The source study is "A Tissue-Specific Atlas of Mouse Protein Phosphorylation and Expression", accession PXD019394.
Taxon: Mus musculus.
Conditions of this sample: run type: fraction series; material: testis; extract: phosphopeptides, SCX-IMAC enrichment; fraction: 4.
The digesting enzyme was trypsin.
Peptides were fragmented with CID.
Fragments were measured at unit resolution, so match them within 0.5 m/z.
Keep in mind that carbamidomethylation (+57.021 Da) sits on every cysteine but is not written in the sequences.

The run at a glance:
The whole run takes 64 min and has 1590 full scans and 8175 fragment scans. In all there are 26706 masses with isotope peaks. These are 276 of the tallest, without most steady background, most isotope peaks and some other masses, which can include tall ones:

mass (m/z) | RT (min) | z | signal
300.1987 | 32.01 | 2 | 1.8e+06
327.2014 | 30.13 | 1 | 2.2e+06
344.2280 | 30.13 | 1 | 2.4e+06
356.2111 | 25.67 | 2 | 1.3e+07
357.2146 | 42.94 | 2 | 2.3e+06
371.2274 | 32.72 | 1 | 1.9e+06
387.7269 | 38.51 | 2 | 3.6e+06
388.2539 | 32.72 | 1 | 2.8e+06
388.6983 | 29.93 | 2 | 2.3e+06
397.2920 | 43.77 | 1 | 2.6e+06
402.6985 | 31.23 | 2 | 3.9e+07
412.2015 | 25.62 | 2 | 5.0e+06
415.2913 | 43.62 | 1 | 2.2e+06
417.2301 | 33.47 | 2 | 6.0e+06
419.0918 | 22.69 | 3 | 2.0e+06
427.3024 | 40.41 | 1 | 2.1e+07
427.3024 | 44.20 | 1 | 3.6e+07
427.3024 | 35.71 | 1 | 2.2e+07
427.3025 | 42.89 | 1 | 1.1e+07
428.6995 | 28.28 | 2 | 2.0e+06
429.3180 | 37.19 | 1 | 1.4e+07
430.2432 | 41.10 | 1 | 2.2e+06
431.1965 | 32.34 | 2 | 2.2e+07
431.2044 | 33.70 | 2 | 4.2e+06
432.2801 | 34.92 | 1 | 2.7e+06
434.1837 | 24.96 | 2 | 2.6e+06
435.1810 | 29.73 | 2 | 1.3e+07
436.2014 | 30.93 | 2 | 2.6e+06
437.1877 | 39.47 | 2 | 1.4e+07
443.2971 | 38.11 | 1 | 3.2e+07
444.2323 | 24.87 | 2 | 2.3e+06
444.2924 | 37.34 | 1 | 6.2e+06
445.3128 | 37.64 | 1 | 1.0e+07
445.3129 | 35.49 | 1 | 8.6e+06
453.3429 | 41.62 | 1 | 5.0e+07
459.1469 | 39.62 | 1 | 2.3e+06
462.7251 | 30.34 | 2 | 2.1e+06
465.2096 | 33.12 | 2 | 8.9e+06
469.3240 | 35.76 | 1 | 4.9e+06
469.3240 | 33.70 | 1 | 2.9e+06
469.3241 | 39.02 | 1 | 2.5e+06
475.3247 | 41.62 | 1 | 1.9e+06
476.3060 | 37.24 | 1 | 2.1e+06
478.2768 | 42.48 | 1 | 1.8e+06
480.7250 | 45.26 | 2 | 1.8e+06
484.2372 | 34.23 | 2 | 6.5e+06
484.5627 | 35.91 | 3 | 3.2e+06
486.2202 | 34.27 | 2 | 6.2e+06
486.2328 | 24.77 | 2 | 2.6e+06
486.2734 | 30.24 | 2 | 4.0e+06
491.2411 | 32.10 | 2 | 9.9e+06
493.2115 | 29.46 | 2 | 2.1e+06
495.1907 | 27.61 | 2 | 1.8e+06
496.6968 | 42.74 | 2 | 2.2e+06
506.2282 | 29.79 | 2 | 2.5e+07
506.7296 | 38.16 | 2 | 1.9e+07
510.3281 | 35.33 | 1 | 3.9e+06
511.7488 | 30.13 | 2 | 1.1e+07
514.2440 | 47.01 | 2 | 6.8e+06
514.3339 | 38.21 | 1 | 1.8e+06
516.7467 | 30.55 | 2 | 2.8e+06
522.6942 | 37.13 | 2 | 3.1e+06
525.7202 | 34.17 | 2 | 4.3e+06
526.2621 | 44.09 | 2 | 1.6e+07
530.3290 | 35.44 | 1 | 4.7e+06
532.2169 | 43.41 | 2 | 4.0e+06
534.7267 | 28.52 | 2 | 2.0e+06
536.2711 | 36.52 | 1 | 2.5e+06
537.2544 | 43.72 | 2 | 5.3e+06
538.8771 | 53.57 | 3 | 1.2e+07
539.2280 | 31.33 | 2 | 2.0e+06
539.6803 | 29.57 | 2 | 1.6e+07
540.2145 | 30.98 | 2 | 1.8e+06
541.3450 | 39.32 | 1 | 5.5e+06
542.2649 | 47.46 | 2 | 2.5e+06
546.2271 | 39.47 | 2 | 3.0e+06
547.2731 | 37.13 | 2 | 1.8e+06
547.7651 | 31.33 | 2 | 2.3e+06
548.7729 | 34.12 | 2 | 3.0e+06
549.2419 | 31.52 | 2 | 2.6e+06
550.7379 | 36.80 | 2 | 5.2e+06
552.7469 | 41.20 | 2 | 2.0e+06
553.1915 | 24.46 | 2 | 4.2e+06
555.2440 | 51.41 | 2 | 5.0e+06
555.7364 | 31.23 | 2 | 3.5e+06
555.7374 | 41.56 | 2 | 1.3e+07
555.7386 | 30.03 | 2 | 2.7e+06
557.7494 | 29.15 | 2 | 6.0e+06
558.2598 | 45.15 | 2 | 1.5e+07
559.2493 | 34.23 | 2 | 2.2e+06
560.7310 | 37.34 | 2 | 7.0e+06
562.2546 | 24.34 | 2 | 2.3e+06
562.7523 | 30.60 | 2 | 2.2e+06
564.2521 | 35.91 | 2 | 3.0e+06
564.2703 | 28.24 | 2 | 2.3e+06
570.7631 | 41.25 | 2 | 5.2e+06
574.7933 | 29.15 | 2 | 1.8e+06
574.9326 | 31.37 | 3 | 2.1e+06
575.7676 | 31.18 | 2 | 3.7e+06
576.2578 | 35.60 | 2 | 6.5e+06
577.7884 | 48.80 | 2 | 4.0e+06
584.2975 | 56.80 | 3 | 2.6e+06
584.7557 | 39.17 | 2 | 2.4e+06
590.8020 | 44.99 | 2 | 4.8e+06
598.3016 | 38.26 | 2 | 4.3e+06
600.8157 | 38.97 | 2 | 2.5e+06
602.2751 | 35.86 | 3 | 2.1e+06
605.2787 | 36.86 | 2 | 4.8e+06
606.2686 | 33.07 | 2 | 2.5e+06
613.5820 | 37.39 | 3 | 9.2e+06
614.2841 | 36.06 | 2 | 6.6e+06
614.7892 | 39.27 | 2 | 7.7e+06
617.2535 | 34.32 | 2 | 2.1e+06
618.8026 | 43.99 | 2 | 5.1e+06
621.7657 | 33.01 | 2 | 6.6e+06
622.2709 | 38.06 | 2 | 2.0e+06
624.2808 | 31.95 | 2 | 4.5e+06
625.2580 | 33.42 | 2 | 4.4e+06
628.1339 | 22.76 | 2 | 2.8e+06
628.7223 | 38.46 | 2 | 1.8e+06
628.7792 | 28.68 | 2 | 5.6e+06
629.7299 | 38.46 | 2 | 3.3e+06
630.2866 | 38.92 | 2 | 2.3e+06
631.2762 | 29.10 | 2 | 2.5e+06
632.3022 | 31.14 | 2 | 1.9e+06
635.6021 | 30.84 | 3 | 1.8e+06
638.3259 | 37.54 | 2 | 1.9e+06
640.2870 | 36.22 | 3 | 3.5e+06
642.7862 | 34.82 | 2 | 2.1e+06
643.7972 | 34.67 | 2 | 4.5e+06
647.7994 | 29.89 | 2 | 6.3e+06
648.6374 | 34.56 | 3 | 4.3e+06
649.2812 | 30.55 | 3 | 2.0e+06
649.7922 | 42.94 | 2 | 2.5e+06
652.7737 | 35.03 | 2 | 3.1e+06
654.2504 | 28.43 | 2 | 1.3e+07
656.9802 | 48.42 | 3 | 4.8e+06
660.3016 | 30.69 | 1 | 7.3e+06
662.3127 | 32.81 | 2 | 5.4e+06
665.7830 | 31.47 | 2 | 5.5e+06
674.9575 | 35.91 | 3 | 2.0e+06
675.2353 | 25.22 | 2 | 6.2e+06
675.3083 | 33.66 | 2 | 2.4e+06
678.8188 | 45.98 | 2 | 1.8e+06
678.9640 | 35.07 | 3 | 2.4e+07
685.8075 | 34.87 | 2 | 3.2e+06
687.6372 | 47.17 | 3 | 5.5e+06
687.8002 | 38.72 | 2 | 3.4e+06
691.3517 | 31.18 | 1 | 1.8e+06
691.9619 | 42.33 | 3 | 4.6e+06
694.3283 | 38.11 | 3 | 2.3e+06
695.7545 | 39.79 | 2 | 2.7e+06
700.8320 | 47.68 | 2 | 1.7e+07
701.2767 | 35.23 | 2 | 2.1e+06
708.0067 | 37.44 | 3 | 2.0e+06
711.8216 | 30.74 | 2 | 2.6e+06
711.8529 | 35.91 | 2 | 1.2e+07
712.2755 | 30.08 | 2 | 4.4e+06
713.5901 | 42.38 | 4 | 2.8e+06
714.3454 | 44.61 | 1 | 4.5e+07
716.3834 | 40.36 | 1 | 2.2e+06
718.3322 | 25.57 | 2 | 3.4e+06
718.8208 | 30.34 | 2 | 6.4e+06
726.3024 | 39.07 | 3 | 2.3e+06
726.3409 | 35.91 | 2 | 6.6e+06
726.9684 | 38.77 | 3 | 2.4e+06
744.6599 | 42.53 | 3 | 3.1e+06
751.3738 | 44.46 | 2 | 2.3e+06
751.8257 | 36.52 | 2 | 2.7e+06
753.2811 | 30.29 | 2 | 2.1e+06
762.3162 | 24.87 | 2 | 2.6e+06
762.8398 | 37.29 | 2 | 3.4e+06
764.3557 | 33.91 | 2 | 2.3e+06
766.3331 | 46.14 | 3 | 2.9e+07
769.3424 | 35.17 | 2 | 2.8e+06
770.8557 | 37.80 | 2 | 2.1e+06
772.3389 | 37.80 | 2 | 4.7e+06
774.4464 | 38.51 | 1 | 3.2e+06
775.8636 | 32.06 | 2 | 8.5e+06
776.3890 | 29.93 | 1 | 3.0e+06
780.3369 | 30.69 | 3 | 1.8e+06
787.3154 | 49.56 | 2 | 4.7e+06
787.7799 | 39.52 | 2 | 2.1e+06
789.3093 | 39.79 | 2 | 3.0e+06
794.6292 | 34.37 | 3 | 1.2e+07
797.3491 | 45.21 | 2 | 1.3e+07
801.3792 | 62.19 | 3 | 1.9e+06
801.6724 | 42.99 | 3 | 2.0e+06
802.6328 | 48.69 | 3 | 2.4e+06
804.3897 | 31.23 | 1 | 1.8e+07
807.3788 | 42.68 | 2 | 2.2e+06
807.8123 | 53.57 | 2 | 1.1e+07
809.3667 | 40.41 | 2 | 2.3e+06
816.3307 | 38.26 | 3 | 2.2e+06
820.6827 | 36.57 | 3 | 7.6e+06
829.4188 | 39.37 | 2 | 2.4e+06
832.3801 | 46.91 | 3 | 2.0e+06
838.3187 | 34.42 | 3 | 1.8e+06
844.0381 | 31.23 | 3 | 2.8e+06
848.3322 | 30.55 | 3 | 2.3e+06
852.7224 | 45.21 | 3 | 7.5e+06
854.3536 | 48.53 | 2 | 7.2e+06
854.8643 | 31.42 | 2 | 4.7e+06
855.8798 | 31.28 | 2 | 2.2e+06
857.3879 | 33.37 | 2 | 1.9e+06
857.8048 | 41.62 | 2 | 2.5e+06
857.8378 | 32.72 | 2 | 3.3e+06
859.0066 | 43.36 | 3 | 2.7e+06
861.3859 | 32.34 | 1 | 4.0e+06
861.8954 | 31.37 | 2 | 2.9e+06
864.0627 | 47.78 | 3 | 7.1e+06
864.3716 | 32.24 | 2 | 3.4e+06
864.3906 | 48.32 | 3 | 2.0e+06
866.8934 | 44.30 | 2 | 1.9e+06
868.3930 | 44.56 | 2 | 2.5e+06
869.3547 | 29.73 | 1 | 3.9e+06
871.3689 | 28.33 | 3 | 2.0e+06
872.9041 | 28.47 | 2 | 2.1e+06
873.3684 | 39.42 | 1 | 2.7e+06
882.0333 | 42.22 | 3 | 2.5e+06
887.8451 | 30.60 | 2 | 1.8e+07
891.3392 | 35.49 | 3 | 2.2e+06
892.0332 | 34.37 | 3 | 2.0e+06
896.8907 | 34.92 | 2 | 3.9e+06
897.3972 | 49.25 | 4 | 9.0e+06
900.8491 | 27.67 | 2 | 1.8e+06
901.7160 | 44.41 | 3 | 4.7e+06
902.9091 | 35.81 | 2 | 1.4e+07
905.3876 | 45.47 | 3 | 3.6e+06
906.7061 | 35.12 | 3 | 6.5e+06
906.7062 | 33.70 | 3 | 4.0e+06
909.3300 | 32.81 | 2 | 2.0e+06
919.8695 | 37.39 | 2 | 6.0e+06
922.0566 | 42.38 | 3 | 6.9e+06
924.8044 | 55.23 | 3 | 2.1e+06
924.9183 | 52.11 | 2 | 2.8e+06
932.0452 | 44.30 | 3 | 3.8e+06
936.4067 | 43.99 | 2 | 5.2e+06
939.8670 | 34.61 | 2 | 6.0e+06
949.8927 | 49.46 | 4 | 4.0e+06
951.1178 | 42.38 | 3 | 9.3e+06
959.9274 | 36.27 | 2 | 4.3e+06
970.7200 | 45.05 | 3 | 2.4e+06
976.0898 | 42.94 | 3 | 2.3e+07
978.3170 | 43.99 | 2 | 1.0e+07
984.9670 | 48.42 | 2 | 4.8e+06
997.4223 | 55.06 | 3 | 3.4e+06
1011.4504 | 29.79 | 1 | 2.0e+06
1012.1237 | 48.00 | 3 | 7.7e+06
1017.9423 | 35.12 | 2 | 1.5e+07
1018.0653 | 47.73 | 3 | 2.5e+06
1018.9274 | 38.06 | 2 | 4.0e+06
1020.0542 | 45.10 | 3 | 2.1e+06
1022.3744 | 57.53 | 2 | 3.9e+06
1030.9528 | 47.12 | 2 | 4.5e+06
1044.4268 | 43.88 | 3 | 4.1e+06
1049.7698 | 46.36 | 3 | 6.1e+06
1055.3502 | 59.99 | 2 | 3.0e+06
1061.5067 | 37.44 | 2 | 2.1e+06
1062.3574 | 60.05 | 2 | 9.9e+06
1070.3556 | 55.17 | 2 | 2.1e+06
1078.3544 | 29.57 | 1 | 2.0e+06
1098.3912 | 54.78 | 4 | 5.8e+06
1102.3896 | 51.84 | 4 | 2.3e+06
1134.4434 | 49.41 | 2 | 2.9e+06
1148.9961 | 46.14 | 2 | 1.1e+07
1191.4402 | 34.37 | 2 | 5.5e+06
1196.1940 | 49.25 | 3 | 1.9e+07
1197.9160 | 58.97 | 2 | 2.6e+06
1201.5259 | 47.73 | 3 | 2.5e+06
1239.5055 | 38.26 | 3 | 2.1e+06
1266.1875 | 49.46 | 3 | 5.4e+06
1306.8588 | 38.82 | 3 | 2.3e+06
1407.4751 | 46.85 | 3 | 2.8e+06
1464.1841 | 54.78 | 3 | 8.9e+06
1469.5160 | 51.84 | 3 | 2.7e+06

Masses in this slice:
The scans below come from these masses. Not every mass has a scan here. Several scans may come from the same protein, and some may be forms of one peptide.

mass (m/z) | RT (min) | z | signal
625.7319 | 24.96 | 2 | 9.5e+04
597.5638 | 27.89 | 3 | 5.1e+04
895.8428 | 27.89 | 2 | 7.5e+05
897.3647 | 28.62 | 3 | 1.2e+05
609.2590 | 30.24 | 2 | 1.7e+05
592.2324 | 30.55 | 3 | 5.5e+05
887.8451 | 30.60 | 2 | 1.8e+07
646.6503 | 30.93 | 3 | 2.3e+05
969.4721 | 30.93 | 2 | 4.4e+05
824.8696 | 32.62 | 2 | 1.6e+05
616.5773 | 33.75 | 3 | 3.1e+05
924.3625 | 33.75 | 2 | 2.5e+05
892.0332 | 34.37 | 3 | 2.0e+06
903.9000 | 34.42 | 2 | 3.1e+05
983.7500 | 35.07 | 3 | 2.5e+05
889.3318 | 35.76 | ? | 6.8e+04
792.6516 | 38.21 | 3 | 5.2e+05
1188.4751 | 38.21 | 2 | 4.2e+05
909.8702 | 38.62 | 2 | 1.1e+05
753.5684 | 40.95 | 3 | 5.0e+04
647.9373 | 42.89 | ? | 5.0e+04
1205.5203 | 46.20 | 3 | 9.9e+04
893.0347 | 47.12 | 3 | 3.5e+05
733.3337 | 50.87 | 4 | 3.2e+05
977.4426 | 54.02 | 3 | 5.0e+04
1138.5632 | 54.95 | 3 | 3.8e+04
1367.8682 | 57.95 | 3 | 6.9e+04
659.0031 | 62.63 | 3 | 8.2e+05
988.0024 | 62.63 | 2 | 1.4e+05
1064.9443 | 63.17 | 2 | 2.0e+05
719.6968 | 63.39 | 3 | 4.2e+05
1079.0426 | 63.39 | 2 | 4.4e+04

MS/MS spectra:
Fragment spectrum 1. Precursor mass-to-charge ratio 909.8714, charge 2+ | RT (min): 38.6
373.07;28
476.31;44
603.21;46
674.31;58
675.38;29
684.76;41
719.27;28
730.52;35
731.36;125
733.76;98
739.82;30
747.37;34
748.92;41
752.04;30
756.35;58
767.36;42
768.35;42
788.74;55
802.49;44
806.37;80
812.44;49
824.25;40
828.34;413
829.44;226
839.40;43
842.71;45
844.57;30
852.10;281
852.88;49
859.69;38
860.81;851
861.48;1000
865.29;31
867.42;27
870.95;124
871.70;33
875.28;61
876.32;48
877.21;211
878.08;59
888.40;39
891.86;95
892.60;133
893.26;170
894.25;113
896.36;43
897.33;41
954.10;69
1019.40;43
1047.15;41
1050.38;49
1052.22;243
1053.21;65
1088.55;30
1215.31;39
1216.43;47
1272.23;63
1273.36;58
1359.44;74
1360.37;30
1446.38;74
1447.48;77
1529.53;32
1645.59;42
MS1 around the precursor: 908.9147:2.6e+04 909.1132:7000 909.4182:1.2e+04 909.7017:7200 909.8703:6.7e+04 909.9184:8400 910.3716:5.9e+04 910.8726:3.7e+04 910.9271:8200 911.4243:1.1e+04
Hits:
#1 SGVESSGYGS[+79.9663]PGPTWDR - 0.99
Protein: ATP-dependent RNA helicase A (Dhx9, O70133)
Fragment ions: 373.07: b(4), 476.31: y(3), 674.31: y(5), 675.38: y(5) isotope, 731.36: y(6), 767.36: b(8), 806.37: b(9)-H2O, 824.25: b(9), 828.34: y(7), 829.44: y(7) isotope, 860.81: p-H3PO4++, 893.26: b(10)-H3PO4, 894.25: b(10)-H3PO4 isotope, 1052.22: y(9), 1053.21: y(9) isotope, 1215.31: y(10), 1359.44: y(12), 1360.37: y(12) isotope, 1446.38: y(13), 1447.48: y(13) isotope, 1529.53: b(15)

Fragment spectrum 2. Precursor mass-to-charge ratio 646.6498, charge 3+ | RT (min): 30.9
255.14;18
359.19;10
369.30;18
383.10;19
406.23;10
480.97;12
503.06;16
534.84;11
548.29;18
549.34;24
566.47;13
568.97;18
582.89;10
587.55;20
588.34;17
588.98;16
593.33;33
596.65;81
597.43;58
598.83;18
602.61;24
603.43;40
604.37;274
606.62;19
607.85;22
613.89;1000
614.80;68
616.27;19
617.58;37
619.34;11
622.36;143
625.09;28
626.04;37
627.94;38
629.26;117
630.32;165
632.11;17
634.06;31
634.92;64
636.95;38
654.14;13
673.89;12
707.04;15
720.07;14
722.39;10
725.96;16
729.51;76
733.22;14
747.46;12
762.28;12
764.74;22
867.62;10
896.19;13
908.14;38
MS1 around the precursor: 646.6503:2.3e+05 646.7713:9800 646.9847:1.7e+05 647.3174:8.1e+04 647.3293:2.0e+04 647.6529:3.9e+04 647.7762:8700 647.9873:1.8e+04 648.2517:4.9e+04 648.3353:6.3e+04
Hits:
#1 [+42.0106]-S[+79.9663]EAAPAAPAAAPPAEKAPAK - 0.90
Protein: Histone H1.2 (H1-2, P15864)
Fragment ions: 613.89: p-H3PO4+++, 622.36: b(7)-H3PO4, 729.51: y(16)++

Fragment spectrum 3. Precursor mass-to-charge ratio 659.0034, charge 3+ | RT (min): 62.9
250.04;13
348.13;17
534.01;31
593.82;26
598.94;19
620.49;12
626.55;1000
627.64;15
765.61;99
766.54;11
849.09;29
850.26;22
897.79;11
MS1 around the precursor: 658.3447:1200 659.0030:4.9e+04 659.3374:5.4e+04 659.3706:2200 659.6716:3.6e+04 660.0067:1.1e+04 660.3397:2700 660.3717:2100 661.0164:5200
Hits:
#1 T[+79.9663]PS[+79.9663]PPPPILEDIILGKK - 0.60
#2 something unlisted - 0.40
Protein: Zinc finger CCCH domain-containing protein 13 (Zc3h13, E9Q784), if the peptide is right
Fragment ions: 348.13: b(3)-H3PO4, 534.01: y(15)-H3PO4+++, 626.55: p-H3PO4+++, 765.61: y(14)++

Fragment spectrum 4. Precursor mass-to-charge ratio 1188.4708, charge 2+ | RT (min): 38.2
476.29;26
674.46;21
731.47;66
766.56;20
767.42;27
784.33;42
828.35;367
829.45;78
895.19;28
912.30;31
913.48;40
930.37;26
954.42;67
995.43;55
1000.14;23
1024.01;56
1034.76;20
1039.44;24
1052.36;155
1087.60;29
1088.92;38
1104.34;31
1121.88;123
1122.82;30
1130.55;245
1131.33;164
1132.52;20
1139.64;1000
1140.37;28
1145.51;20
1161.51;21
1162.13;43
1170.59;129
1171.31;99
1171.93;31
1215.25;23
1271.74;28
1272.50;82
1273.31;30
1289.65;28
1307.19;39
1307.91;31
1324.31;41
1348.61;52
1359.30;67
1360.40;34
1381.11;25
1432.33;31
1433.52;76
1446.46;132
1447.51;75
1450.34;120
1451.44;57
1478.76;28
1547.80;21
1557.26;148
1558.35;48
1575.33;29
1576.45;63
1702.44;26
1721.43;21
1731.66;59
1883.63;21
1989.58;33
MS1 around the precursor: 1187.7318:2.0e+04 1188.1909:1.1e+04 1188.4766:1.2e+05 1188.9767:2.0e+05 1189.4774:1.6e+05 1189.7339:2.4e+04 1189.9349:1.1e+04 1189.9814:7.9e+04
Relative to scan 1, this peptide measures about 557.20 Da heavier. Recurring here: scan 1's y(3), y(6), y(7), y(9), y(10) and y(13). Moved by the same mass: scan 1's b(4) to 930.37 (b(9) here), b(8) to 1324.31 (b(13) here).
Hits:
#1 AEENNSGVESSGYGS[+79.9663]PGPTWDR - 0.99
Protein: ATP-dependent RNA helicase A (Dhx9, O70133)
Fragment ions: 476.29: y(3), 731.47: y(6), 784.33: b(8)-NH3, 828.35: y(7), 829.45: y(7) isotope, 912.30: b(9)-H2O, 913.48: b(9)-NH3, 930.37: b(9), 954.42: y(9)-H3PO4, 995.43: y(8), 1024.01: y(19)++, 1039.44: y(20)-H3PO4++, 1052.36: y(9), 1104.34: b(11), 1139.64: p-H3PO4++, 1161.51: b(12), 1215.25: y(10), 1272.50: y(11), 1273.31: y(11) isotope, 1324.31: b(13), 1348.61: y(13)-H3PO4, 1446.46: y(13), 1447.51: y(13) isotope, 1450.34: b(15)-H3PO4, 1451.44: b(15)-H3PO4 isotope, 1547.80: b(16)-H3PO4, 1702.44: b(17), 1731.66: y(16), 1883.63: b(19)-NH3

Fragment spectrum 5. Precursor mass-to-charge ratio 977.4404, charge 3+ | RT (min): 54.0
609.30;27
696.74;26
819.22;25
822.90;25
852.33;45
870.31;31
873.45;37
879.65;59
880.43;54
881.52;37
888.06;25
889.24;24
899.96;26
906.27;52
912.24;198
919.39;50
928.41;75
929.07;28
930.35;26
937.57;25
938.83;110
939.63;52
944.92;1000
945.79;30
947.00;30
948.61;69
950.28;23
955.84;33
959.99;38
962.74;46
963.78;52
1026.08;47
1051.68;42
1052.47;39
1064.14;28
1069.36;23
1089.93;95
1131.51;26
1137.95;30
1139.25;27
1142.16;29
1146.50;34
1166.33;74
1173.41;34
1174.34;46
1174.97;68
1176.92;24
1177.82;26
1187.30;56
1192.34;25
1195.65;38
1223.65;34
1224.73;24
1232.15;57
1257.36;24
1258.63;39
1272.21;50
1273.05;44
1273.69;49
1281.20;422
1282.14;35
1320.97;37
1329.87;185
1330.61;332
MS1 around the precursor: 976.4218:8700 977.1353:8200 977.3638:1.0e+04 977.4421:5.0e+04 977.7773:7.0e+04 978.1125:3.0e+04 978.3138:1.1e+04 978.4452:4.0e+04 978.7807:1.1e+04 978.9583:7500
Hits:
#1 SFS[+79.9663]PKS[+79.9663]PLELGEKLS[+79.9663]PLPGGPGAGDPR - 0.20
#2 S[+79.9663]FS[+79.9663]PKSPLELGEKLS[+79.9663]PLPGGPGAGDPR - 0.15
#3 S[+79.9663]FSPKS[+79.9663]PLELGEKLS[+79.9663]PLPGGPGAGDPR - 0.10
#4 something unlisted - 0.55
The peaks do not settle the modification site.
Protein: NGFI-A-binding protein 2 (Nab2, Q61127), if the peptide is right
Fragment ions under the best match: 912.24: b(15)-H2O++ or b(15)-NH3++, 944.92: p-H3PO4+++, 1223.65: b(24)-H3PO4++, 1281.20: b(25)-H3PO4++, 1329.87: b(26)-H3PO4++ or b(25)++

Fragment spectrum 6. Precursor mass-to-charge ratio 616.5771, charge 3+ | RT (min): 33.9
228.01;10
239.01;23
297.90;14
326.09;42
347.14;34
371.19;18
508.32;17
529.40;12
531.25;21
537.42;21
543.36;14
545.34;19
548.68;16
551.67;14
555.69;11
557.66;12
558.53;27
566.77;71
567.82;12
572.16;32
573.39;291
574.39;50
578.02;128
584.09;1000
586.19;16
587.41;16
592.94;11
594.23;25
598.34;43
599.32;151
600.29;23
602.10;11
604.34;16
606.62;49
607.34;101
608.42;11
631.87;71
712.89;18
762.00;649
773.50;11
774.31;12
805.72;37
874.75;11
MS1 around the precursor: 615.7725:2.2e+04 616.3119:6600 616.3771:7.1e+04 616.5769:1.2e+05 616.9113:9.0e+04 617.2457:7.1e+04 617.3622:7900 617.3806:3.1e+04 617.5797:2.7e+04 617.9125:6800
Hits:
#1 S[+79.9663]ASPYPTHCLSS[+79.9663]PQR - 0.50
#2 SAS[+79.9663]PYPTHCLSS[+79.9663]PQR - 0.30
#3 S[+79.9663]ASPYPTHCLS[+79.9663]SPQR - 0.05
The peaks do not settle the modification site.
Protein: Zinc finger CCCH domain-containing protein 13 (Zc3h13, E9Q784)
Fragment ions under the best match: 239.01: b(2), 326.09: b(3), 537.42: y(13)+++, 584.09: p-H3PO4+++, 631.87: y(10)++, 762.00: y(12)++

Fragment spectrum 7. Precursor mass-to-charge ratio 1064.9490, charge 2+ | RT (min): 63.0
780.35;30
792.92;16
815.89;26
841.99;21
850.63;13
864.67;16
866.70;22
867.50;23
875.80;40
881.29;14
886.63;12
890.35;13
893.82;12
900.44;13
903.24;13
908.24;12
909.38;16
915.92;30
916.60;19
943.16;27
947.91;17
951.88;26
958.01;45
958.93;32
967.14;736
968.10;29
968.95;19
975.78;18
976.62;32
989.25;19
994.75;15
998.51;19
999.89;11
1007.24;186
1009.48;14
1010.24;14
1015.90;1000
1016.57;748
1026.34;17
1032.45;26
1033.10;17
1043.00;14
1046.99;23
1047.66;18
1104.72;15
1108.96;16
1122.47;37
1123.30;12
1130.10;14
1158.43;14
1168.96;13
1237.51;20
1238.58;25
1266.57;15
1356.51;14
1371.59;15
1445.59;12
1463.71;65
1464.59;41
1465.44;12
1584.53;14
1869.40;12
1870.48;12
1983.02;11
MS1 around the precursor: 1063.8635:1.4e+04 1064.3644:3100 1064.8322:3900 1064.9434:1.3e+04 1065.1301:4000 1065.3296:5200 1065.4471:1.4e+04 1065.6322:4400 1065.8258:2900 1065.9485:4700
Hits:
#1 S[+79.9663]LMSS[+79.9663]PEDLTKDFEELK - 0.45
#2 SLMS[+79.9663]S[+79.9663]PEDLTKDFEELK - 0.40
#3 something unlisted - 0.15
The peaks do not settle the modification site.
Protein: Microtubule-associated protein 1B (Map1b, P14873)
Fragment ions under the best match: 780.35: y(6), 815.89: y(13)++, 875.80: y(15)-H3PO4++, 915.92: y(15)-H2O++, 943.16: b(16)-H3PO4++, 1007.24: b(8), 1015.90: p-H3PO4++, 1122.47: y(9), 1463.71: y(12)

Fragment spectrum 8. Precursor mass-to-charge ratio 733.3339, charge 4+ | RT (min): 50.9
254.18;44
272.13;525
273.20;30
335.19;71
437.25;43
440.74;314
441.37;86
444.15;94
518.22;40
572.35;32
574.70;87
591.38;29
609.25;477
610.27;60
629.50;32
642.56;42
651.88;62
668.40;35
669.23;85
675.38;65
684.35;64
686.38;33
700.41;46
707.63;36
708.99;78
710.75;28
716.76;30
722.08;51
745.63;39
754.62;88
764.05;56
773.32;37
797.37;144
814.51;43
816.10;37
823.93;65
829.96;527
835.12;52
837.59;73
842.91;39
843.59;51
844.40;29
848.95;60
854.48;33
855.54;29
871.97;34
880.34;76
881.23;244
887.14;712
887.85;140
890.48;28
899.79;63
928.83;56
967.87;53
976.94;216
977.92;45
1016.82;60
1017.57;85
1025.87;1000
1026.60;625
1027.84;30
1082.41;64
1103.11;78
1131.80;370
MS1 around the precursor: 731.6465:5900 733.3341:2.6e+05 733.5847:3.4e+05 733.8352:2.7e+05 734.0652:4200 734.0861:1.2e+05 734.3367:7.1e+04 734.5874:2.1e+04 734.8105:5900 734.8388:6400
Hits:
#1 SFS[+79.9663]PKS[+79.9663]PLELGEKLS[+79.9663]PLPGGPGAGDPR - 0.70
#2 S[+79.9663]FS[+79.9663]PKSPLELGEKLS[+79.9663]PLPGGPGAGDPR - 0.15
#3 S[+79.9663]FSPKS[+79.9663]PLELGEKLS[+79.9663]PLPGGPGAGDPR - 0.10
The peaks do not settle the modification site.
Protein: NGFI-A-binding protein 2 (Nab2, Q61127)
Fragment ions under the best match: 272.13: y(2), 440.74: y(10)++, 444.15: y(4), 518.22: b(9)-H3PO4++, 572.35: y(6), 574.70: b(10)-H3PO4++, 609.25: b(5)-H2O, 610.27: b(5)-H2O isotope, 669.23: y(7), 754.62: b(20)+++ or b(21)-H3PO4+++, 797.37: b(23)-H3PO4+++, 814.51: y(16)++, 829.96: b(23)+++, 871.97: b(15)-H3PO4++, 880.34: y(10), 881.23: b(25)-H2O+++, 887.14: b(25)+++, 976.94: b(17)-H3PO4++, 1025.87: b(17)++, 1082.41: b(20)-H3PO4++, 1103.11: b(19)++, 1131.80: b(20)++

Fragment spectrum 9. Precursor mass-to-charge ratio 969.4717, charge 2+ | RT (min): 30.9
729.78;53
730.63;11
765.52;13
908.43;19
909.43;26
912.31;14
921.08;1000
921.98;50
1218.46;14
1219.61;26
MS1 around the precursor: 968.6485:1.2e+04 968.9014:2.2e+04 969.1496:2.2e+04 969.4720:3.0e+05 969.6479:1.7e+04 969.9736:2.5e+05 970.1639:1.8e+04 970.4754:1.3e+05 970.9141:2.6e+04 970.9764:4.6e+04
Hits:
#1 [+42.0106]-S[+79.9663]EAAPAAPAAAPPAEKAPAK - 0.60
#2 something unlisted - 0.40
Protein: Histone H1.2 (H1-2, P15864), if the peptide is right
Fragment ions: 729.78: y(16)++, 908.43: y(9)

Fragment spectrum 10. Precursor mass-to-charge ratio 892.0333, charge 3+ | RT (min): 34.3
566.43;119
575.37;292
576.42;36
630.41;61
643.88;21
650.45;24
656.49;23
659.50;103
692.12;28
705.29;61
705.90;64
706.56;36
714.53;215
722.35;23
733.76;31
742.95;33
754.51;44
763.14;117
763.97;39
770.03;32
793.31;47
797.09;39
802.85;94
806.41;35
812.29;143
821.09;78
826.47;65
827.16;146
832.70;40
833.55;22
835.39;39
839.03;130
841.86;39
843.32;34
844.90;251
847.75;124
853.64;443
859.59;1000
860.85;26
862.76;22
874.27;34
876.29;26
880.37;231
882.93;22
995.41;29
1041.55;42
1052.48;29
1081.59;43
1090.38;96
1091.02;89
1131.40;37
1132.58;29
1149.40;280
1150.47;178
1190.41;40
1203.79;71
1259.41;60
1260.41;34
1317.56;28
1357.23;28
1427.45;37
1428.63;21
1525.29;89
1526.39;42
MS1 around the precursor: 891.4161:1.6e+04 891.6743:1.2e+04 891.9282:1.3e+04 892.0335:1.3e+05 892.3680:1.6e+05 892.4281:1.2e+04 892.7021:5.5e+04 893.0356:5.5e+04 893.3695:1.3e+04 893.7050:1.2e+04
Hits:
#1 TS[+79.9663]PEPQRENAS[+79.9663]PAPGTTAEEAMSR - 0.80
#2 T[+79.9663]SPEPQRENAS[+79.9663]PAPGTTAEEAMSR - 0.20
The peaks do not settle the modification site.
Protein: Large proline-rich protein BAG6 (Bag6, Q9Z1R2)
Fragment ions under the best match: 575.37: y(11)++ or y(5)-H2O, 630.41: b(11)-H3PO4++, 659.50: y(13)++, 714.53: b(13)-H3PO4++, 722.35: y(6), 742.95: y(14)++, 763.14: b(14)-H3PO4++ or b(13)++, 793.31: y(7), 802.85: y(22)+++ or b(14)-H2O++, 812.29: b(14)++, 835.39: y(16)++, 841.86: b(16)-H3PO4++, 859.59: p-H3PO4+++, 995.41: y(9), 1052.48: y(10), 1090.38: y(20)++, 1149.40: y(11), 1150.47: y(11) isotope, 1190.41: b(10), 1259.41: b(11)-H3PO4, 1260.41: b(11)-H3PO4 isotope, 1317.56: y(13)

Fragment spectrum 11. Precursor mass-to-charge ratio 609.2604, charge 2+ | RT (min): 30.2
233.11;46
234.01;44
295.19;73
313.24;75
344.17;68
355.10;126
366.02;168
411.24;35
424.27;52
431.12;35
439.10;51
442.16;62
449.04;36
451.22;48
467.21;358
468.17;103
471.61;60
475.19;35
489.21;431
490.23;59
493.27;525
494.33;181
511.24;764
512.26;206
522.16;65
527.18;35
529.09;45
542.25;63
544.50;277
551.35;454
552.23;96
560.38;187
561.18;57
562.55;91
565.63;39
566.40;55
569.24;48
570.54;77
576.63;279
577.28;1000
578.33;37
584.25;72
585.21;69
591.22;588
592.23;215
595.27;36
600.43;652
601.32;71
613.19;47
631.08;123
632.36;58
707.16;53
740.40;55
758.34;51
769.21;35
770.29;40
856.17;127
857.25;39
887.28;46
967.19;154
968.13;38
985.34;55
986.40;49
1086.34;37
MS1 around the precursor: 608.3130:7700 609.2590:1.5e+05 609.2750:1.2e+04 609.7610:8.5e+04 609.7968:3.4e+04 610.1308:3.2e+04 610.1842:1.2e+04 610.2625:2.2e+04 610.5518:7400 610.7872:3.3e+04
Hits:
#1 MTESS[+79.9663]LPSASK - 0.50
#2 MTESSLPS[+79.9663]ASK - 0.25
#3 MTES[+79.9663]SLPSASK - 0.15
The peaks do not settle the modification site.
Protein: Myosin-11 (Myh11, O08638)
Fragment ions under the best match: 233.11: b(2), 344.17: b(3)-H2O, 431.12: b(4)-H2O, 449.04: b(4), 489.21: y(5), 490.23: y(5) isotope, 493.27: y(9)++, 560.38: p-H3PO4++, 584.25: y(6)-H2O, 600.43: p-H2O++, 631.08: b(6)-H3PO4, 758.34: y(8)-H3PO4, 769.21: y(7), 856.17: y(8), 857.25: y(8) isotope, 985.34: y(9), 1086.34: y(10)

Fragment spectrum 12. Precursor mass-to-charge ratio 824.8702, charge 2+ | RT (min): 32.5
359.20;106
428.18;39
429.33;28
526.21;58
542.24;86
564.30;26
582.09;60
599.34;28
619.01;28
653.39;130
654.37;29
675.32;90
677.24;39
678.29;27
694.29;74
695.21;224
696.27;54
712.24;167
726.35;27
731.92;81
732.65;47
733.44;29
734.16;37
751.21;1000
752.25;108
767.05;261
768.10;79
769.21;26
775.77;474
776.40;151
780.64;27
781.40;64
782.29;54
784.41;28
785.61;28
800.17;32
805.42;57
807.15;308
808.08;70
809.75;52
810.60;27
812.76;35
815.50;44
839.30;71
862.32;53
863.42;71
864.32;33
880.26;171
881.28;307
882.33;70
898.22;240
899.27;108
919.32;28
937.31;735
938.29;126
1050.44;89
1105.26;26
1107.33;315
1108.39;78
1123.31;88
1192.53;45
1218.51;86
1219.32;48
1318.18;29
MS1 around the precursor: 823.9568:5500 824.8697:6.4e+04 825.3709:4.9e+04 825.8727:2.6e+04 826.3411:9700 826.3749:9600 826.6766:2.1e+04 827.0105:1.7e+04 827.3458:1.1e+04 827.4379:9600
Hits:
#1 ADLNQGIGEPQS[+79.9663]PSR - 0.85
#2 ADLNQGIGEPQSPS[+79.9663]R - 0.15
The peaks do not settle the modification site.
Protein: EF-hand domain-containing protein D2 (Efhd2, Q9D8Y0)
Fragment ions under the best match: 359.20: y(3), 428.18: y(4)-H3PO4, 526.21: y(4), 542.24: b(5), 582.09: b(6)-NH3, 599.34: b(6), 653.39: y(6)-H3PO4, 675.32: y(12)++, 694.29: b(7)-H2O, 695.21: b(7)-NH3, 696.27: b(7)-NH3 isotope, 712.24: b(7), 731.92: y(13)++, 734.16: y(6)-NH3, 751.21: y(6), 775.77: p-H3PO4++, 839.30: y(8)-H3PO4, 862.32: y(7)-H2O, 880.26: y(7), 881.28: b(9)-NH3, 882.33: b(9)-NH3 isotope, 898.22: b(9), 899.27: b(9) isotope, 919.32: y(8)-H2O, 937.31: y(8), 938.29: y(8) isotope, 1050.44: y(9), 1107.33: y(10), 1108.39: y(10) isotope, 1123.31: b(11), 1192.53: b(12)-H3PO4, 1218.51: y(11)-NH3, 1219.32: y(11)-NH3 isotope

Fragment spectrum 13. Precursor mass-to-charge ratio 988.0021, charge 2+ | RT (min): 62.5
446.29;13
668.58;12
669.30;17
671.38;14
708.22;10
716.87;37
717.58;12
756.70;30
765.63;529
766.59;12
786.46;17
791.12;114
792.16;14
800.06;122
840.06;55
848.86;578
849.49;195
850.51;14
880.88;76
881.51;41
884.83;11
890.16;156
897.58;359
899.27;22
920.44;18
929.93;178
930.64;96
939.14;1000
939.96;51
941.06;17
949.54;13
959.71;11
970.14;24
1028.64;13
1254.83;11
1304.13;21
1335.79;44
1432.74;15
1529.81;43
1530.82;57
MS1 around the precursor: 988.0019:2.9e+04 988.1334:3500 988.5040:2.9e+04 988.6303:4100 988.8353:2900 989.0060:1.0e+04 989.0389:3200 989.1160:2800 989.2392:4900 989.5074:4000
Hits:
#1 T[+79.9663]PS[+79.9663]PPPPILEDIILGKK - 0.99
Protein: Zinc finger CCCH domain-containing protein 13 (Zc3h13, E9Q784)
Fragment ions: 716.87: y(13)++, 765.63: y(14)++, 786.46: y(7), 800.06: y(15)-H3PO4++, 840.06: y(15)-H2O++, 848.86: y(15)++ or y(16)-H3PO4++, 849.49: b(8)-H3PO4, 850.51: b(8)-H3PO4 isotope, 897.58: y(16)++, 939.14: p-H3PO4++, 1335.79: y(12), 1432.74: b(13)-H3PO4, 1529.81: y(14), 1530.82: b(13)

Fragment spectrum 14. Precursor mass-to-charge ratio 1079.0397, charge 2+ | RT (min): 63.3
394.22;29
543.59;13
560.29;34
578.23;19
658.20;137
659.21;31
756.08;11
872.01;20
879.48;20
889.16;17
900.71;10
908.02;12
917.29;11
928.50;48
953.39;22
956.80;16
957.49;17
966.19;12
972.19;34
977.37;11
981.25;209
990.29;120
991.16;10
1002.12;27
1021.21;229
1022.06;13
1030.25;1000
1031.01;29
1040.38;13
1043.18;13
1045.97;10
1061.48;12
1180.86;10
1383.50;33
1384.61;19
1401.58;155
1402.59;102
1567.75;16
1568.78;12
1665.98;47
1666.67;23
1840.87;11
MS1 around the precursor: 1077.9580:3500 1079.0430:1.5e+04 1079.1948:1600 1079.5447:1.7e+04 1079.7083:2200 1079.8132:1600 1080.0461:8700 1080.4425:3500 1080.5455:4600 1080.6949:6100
Hits:
#1 GPRT[+79.9663]PS[+79.9663]PPPPILEDIILGK - 0.99
Protein: Zinc finger CCCH domain-containing protein 13 (Zc3h13, E9Q784)
Fragment ions: 394.22: b(4)-H3PO4, 658.20: y(6) or b(6)-H3PO4, 928.50: b(17)-H3PO4++, 953.39: y(17)-H3PO4++, 1002.12: y(17)++, 1030.25: p-H3PO4++, 1383.50: y(13)-H2O, 1401.58: y(13) or b(13)-H3PO4, 1567.75: y(15)-H3PO4, 1568.78: y(15)-H3PO4 isotope

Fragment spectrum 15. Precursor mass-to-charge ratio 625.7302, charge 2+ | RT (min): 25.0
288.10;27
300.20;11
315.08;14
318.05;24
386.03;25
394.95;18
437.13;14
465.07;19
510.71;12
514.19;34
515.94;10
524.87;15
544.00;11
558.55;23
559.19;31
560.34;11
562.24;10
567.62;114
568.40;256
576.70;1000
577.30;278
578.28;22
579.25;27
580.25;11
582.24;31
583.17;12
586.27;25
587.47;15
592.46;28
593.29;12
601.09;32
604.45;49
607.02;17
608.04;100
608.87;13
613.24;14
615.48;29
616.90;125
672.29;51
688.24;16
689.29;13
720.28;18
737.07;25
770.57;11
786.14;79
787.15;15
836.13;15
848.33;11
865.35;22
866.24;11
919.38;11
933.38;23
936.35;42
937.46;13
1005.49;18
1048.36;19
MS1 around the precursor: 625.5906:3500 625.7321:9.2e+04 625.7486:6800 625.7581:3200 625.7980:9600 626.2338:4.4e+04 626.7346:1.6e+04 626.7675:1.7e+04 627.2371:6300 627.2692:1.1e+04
Hits:
#1 DSDFNGTKAS[+79.9663]E - 0.99
Protein: Myosin-11 (Myh11, O08638)
Fragment ions: 288.10: y(3)-H3PO4, 318.05: b(3), 386.03: y(3), 514.19: y(4), 559.19: y(10)-H2O++, 568.40: y(10)++, 576.70: p-H3PO4++, 579.25: b(5), 580.25: b(5) isotope, 616.90: p-H2O++, 672.29: y(6), 786.14: y(7), 787.15: y(7) isotope, 865.35: b(8), 866.24: b(8) isotope, 933.38: y(8), 936.35: b(9), 937.46: b(9) isotope, 1005.49: b(10)-H3PO4

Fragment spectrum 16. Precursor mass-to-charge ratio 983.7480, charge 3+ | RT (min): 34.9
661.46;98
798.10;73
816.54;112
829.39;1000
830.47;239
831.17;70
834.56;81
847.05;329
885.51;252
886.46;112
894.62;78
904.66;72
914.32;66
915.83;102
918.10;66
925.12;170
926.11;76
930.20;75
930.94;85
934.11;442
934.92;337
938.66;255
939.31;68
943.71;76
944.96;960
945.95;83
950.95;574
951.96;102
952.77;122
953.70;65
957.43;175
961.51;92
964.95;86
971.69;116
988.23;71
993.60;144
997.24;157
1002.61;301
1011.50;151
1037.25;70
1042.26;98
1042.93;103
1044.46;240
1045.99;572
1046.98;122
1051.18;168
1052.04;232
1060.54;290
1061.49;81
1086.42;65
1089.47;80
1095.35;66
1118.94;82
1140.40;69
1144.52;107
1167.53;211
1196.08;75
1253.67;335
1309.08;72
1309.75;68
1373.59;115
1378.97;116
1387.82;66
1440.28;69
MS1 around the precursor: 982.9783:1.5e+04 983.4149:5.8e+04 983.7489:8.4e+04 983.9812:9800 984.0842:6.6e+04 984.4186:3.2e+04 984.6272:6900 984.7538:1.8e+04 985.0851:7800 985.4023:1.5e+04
Hits:
#1 ALEEGDGSVSGSS[+79.9663]PRS[+79.9663]DISQPASQDGVR picked at isotope +1 - 0.85
#2 ALEEGDGSVSGS[+79.9663]SPRS[+79.9663]DISQPASQDGVR picked at isotope +1 - 0.05
The peaks do not settle the modification site.
Protein: Formin-binding protein 4 (Fnbp4, Q6ZQ03)
Fragment ions under the best match: 829.39: y(8), 830.47: y(8) isotope, 847.05: y(15)++, 925.12: y(17)-H3PO4++, 930.20: y(16)++, 950.95: p-H3PO4+++, 952.77: b(18)++, 957.43: y(9), 964.95: y(17)-H2O++, 1002.61: y(18)++, 1011.50: b(20)-H3PO4++, 1044.46: y(10), 1045.99: y(19)++, 1060.54: b(20)++, 1086.42: y(20)-H2O++, 1089.47: b(12), 1144.52: b(22)++, 1167.53: y(22)++, 1253.67: y(24)++, 1309.08: y(25)-H2O++, 1373.59: y(26)-H2O++, 1387.82: b(27)++

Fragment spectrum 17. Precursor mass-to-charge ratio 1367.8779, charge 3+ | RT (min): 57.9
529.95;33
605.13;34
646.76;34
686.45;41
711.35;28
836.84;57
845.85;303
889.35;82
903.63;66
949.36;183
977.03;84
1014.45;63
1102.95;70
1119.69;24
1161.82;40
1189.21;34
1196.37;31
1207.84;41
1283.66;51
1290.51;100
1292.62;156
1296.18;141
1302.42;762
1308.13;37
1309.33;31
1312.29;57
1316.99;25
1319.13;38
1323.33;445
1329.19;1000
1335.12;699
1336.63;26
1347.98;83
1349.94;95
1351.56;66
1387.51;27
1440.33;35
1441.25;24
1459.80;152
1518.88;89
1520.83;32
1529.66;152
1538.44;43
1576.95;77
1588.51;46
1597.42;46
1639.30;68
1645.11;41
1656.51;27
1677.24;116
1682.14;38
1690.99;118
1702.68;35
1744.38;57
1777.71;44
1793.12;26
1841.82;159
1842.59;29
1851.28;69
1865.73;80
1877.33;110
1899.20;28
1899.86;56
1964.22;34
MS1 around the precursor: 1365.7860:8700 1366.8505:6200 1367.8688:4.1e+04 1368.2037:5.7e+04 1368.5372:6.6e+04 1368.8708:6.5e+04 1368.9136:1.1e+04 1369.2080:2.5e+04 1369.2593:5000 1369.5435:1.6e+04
Hits:
#1 [+42.0106]-AEASFGSS[+79.9663]S[+79.9663]PVGSLSSEDHDFDPTAEMLVHDYDDER - 0.25
#2 [+42.0106]-AEASFGS[+79.9663]SS[+79.9663]PVGSLSSEDHDFDPTAEMLVHDYDDER - 0.15
#3 [+42.0106]-AEASFGSSS[+79.9663]PVGS[+79.9663]LSSEDHDFDPTAEMLVHDYDDER - 0.10
#4 [+42.0106]-AEASFGSSS[+79.9663]PVGSLSS[+79.9663]EDHDFDPTAEMLVHDYDDER - 0.05
#5 something unlisted - 0.45
The peaks do not settle the modification site.
Protein: Mesoderm induction early response protein 3 (Mier3, Q3UHF3), if the peptide is right
Fragment ions under the best match: 605.13: b(6), 711.35: y(11)++, 845.85: y(14)++, 903.63: y(15)++, 949.36: y(7), 977.03: y(16)++, 1102.95: y(18)++, 1292.62: y(10), 1312.29: y(22)++, 1335.12: p-H3PO4+++, 1518.88: b(28)-H2O++, 1529.66: y(27)-H2O++, 1690.99: y(14), 1777.71: y(31)++, 1793.12: b(33)-H3PO4++, 1899.86: b(34)++, 1964.22: b(35)++

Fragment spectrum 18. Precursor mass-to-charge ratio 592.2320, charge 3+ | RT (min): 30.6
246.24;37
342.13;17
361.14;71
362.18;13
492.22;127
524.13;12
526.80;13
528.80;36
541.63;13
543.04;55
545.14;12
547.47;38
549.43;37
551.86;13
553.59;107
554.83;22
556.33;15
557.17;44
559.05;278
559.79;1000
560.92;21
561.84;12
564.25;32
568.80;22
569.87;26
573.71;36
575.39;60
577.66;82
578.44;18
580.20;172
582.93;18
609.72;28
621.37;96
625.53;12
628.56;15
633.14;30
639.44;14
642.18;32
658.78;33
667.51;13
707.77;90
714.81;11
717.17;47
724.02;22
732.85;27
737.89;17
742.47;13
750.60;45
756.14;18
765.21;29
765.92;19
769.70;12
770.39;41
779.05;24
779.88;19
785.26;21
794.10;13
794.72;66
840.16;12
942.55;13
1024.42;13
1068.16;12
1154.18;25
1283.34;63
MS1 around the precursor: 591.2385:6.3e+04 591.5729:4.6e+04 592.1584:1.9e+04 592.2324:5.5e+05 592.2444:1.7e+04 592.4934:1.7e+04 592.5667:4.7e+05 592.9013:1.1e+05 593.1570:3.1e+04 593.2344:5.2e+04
Hits:
#1 VIENTDGS[+79.9663]EEEMDAR - 0.95
Protein: Myosin-11 (Myh11, O08638)
Fragment ions: 246.24: y(2), 361.14: y(3), 362.18: y(3) isotope, 492.22: y(4), 528.80: b(10)-H3PO4++, 557.17: b(5), 559.79: p-H3PO4+++, 568.80: b(10)-H2O++, 577.66: b(10)++, 609.72: y(10)++, 621.37: y(5), 642.18: b(11)++, 658.78: b(12)-H3PO4++, 707.77: b(12)++, 717.17: y(12)++, 732.85: y(13)-H3PO4++, 765.21: b(13)++, 1283.34: b(11)

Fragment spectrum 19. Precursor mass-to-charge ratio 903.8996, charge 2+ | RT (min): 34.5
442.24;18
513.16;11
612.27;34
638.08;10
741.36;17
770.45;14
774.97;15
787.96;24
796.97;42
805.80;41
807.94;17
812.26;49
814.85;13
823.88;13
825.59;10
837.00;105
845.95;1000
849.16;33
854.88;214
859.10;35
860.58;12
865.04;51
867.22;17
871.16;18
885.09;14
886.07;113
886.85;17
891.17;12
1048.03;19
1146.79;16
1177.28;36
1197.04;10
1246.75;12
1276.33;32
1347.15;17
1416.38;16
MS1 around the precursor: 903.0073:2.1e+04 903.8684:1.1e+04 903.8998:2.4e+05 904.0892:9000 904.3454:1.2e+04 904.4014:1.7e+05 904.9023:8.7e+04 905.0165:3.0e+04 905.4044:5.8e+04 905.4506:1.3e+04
Hits:
#1 EVQTS[+79.9663]ELKAEVAS[+79.9663]QK - 0.60
#2 EVQT[+79.9663]SELKAEVAS[+79.9663]QK - 0.30
The peaks do not settle the modification site.
Protein: Band 4.1-like protein 2 (Epb41l2, O70318)
Fragment ions under the best match: 612.27: y(5), 812.26: y(7), 849.16: b(7)-H2O, 854.88: p-H3PO4++, 1177.28: b(10)-H2O

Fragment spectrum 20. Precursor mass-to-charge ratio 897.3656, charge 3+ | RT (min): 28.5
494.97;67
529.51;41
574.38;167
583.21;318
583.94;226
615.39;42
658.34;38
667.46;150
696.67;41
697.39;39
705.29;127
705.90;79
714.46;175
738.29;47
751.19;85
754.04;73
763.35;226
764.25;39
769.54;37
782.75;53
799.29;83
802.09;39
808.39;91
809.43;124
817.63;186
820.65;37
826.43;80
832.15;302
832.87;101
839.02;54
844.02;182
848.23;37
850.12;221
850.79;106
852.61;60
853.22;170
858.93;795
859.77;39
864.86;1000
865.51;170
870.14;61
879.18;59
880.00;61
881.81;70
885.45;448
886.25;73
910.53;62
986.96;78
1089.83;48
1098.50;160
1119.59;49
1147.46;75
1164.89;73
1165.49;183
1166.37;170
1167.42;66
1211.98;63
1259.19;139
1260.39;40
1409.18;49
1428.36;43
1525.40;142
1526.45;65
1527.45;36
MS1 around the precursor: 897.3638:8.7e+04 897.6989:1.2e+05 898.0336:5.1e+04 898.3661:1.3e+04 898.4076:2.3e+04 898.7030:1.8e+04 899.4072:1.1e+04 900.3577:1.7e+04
Hits:
#1 TS[+79.9663]PEPQRENAS[+79.9663]PAPGTTAEEAM[+15.9949]SR - 0.75
#2 T[+79.9663]SPEPQRENAS[+79.9663]PAPGTTAEEAM[+15.9949]SR - 0.10
The peaks do not settle the modification site.
Protein: Large proline-rich protein BAG6 (Bag6, Q9Z1R2)
Fragment ions under the best match: 583.21: y(11)++, 667.46: y(13)++, 714.46: b(13)-H3PO4++, 738.29: y(6), 751.19: y(14)++, 808.39: y(22)+++, 809.43: y(7), 858.93: y(17)-H3PO4++, 864.86: p-H3PO4+++, 910.53: y(8), 1098.50: y(20)++, 1119.59: b(9), 1147.46: y(11)-H2O, 1165.49: y(11), 1166.37: y(11) isotope, 1525.40: b(13), 1526.45: b(13) isotope

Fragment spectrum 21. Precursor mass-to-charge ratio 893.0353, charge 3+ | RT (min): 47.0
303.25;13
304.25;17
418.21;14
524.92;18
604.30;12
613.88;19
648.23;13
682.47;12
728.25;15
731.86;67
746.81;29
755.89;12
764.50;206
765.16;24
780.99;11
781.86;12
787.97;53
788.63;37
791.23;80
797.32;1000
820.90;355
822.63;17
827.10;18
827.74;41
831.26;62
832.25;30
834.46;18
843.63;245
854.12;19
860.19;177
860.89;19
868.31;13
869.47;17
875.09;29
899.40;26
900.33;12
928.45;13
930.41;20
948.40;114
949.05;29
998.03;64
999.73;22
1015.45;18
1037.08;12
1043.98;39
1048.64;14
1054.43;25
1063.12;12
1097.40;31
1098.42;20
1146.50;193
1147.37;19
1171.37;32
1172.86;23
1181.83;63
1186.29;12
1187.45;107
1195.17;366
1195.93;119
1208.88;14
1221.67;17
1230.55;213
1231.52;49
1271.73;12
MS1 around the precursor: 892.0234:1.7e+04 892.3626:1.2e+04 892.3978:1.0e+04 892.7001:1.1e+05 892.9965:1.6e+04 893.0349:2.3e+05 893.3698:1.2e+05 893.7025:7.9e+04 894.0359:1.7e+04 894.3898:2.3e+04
Hits:
#1 SEAPPSLVSFAVS[+79.9663]S[+79.9663]EGTEHGEDQR picked at isotope +1 - 0.60
#2 SEAPPSLVSFAVS[+79.9663]SEGT[+79.9663]EHGEDQR picked at isotope +1 - 0.25
#3 SEAPPSLVSFAVSS[+79.9663]EGT[+79.9663]EHGEDQR picked at isotope +1 - 0.10
The peaks do not settle the modification site.
Protein: Synaptopodin-2 (Synpo2, Q91YE8)
Fragment ions under the best match: 791.23: y(21)-H2O+++, 797.32: y(21)+++, 820.90: y(22)+++, 860.19: p-H3PO4+++, 899.40: y(16)-H3PO4++, 948.40: y(16)++, 949.05: y(17)-H3PO4++, 998.03: y(17)++, 1054.43: y(18)++, 1097.40: y(20)-H3PO4++, 1146.50: y(20)++, 1181.83: y(22)-H3PO4++, 1187.45: b(22)++, 1195.17: y(21)++, 1230.55: y(22)++

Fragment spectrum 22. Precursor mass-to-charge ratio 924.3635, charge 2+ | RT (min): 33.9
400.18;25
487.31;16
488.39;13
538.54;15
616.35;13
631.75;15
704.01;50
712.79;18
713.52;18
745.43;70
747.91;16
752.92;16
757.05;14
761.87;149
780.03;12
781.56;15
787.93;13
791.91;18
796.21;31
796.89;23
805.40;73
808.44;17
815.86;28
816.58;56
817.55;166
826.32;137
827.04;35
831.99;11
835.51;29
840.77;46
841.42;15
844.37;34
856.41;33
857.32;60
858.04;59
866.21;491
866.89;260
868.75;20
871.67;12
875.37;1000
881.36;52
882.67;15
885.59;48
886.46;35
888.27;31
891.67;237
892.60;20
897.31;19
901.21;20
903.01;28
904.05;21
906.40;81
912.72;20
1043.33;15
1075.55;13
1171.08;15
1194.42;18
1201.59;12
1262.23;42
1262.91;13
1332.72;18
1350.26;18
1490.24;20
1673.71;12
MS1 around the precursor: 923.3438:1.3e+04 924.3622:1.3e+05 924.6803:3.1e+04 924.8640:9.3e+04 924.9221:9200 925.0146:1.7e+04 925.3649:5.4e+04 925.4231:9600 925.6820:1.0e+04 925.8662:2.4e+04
Hits:
#1 S[+79.9663]ASPYPTHCLS[+79.9663]SPQR - 0.45
#2 S[+79.9663]ASPYPTHCLSS[+79.9663]PQR - 0.35
#3 SAS[+79.9663]PYPTHCLS[+79.9663]SPQR - 0.10
#4 SAS[+79.9663]PYPTHCLSS[+79.9663]PQR - 0.05
The peaks do not settle the modification site.
Protein: Zinc finger CCCH domain-containing protein 13 (Zc3h13, E9Q784)
Fragment ions under the best match: 400.18: y(3), 761.87: y(12)++, 805.40: y(13)++, 840.77: y(14)++, 875.37: p-H3PO4++

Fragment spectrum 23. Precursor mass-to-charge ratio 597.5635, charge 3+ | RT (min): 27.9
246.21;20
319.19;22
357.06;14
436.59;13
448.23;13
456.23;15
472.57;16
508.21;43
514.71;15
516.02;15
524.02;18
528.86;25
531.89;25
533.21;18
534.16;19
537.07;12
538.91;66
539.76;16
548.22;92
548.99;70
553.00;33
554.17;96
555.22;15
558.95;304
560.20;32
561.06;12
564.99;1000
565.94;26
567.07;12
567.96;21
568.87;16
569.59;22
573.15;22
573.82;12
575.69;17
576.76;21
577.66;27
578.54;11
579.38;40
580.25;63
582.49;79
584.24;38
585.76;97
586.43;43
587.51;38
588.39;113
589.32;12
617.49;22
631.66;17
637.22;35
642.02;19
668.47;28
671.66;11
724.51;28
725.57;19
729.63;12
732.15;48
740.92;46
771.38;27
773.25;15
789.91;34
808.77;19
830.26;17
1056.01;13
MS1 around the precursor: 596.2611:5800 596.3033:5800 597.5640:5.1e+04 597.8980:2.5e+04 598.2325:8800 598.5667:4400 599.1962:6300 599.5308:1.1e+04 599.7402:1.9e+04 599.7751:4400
Against scan 18, this peptide measures about 15.99 Da heavier. Shared peaks include that scan's b(10)++ and y(2). Shifted by that mass: that scan's y(4) to 508.21, y(5) to 637.22.
Hits:
#1 VIENTDGS[+79.9663]EEEM[+15.9949]DAR - 0.98
Protein: Myosin-11 (Myh11, O08638)
Fragment ions: 246.21: y(2), 319.19: y(5)++, 508.21: y(4), 528.86: b(10)-H3PO4++, 531.89: y(8)++, 564.99: p-H3PO4+++, 577.66: b(10)++, 637.22: y(5), 668.47: y(11)++, 724.51: b(13)-H3PO4++, 740.92: y(13)-H3PO4++, 789.91: y(13)++

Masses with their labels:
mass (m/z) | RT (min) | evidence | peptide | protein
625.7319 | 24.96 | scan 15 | DSDFNGTKAS[+79.9663]E | Myh11
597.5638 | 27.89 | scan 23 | VIENTDGS[+79.9663]EEEM[+15.9949]DAR | Myh11
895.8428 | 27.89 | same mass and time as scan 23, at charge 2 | VIENTDGS[+79.9663]EEEM[+15.9949]DAR | Myh11
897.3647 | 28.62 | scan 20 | TS[+79.9663]PEPQRENAS[+79.9663]PAPGTTAEEAM[+15.9949]SR (site uncertain) | Bag6
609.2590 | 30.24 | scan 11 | MTESS[+79.9663]LPSASK (site uncertain) | Myh11
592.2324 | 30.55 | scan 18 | VIENTDGS[+79.9663]EEEMDAR | Myh11
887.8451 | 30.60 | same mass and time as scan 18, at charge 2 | VIENTDGS[+79.9663]EEEMDAR | Myh11
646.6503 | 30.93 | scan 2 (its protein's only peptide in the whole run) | [+42.0106]-S[+79.9663]EAAPAAPAAAPPAEKAPAK | H1-2 (rests on one peptide)
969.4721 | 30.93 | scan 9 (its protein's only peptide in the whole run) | [+42.0106]-S[+79.9663]EAAPAAPAAAPPAEKAPAK (uncertain) | H1-2, if the peptide is right (rests on one peptide)
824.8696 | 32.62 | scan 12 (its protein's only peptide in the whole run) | ADLNQGIGEPQS[+79.9663]PSR (site uncertain) | Efhd2 (rests on one peptide)
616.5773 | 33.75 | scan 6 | S[+79.9663]ASPYPTHCLSS[+79.9663]PQR (site uncertain) | Zc3h13
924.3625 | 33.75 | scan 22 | S[+79.9663]ASPYPTHCLS[+79.9663]SPQR (site uncertain) | Zc3h13
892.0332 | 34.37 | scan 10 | TS[+79.9663]PEPQRENAS[+79.9663]PAPGTTAEEAMSR (site uncertain) | Bag6
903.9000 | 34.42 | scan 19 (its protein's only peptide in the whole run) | EVQTS[+79.9663]ELKAEVAS[+79.9663]QK (site uncertain) | Epb41l2 (rests on one peptide)
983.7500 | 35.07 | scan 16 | ALEEGDGSVSGSS[+79.9663]PRS[+79.9663]DISQPASQDGVR picked at isotope +1 (site uncertain) | Fnbp4
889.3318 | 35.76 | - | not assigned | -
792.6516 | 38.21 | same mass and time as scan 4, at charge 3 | AEENNSGVESSGYGS[+79.9663]PGPTWDR | Dhx9
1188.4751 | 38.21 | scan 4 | AEENNSGVESSGYGS[+79.9663]PGPTWDR | Dhx9
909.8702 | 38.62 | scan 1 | SGVESSGYGS[+79.9663]PGPTWDR | Dhx9
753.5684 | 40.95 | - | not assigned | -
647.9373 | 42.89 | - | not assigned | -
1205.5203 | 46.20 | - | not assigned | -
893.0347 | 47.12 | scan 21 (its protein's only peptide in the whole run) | SEAPPSLVSFAVS[+79.9663]S[+79.9663]EGTEHGEDQR picked at isotope +1 (site uncertain) | Synpo2 (rests on one peptide)
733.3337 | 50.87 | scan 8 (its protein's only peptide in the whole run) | SFS[+79.9663]PKS[+79.9663]PLELGEKLS[+79.9663]PLPGGPGAGDPR (site uncertain) | Nab2 (rests on one peptide)
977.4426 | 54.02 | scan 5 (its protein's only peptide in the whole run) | SFS[+79.9663]PKS[+79.9663]PLELGEKLS[+79.9663]PLPGGPGAGDPR (only a guess) | Nab2, if the peptide is right (rests on one peptide)
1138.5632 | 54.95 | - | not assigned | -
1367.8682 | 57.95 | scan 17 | [+42.0106]-AEASFGSS[+79.9663]S[+79.9663]PVGSLSSEDHDFDPTAEMLVHDYDDER (only a guess) | Mier3, if the peptide is right
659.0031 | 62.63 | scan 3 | T[+79.9663]PS[+79.9663]PPPPILEDIILGKK (uncertain) | Zc3h13, if the peptide is right
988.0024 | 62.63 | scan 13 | T[+79.9663]PS[+79.9663]PPPPILEDIILGKK | Zc3h13
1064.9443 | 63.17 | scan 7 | S[+79.9663]LMSS[+79.9663]PEDLTKDFEELK (site uncertain) | Map1b
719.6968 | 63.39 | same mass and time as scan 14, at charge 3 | GPRT[+79.9663]PS[+79.9663]PPPPILEDIILGK | Zc3h13
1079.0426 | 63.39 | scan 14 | GPRT[+79.9663]PS[+79.9663]PPPPILEDIILGK | Zc3h13

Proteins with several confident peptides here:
- Scans 1 and 4: 2 peptides of ATP-dependent RNA helicase A (Dhx9, O70133). These scans cover residues 122-143 of its 1380 residues.
- Scans 6, 13, 14 and 22: 3 peptides of Zinc finger CCCH domain-containing protein 13 (Zc3h13, E9Q784). These scans cover residues 260-279 and 369-383 of its 1729 residues. Scan 3 may belong here too.
- Scans 11, 15, 18 and 23: 3 peptides of Myosin-11 (Myh11, O08638). These scans cover residues 634-644 and 1947-1972 of its 1972 residues.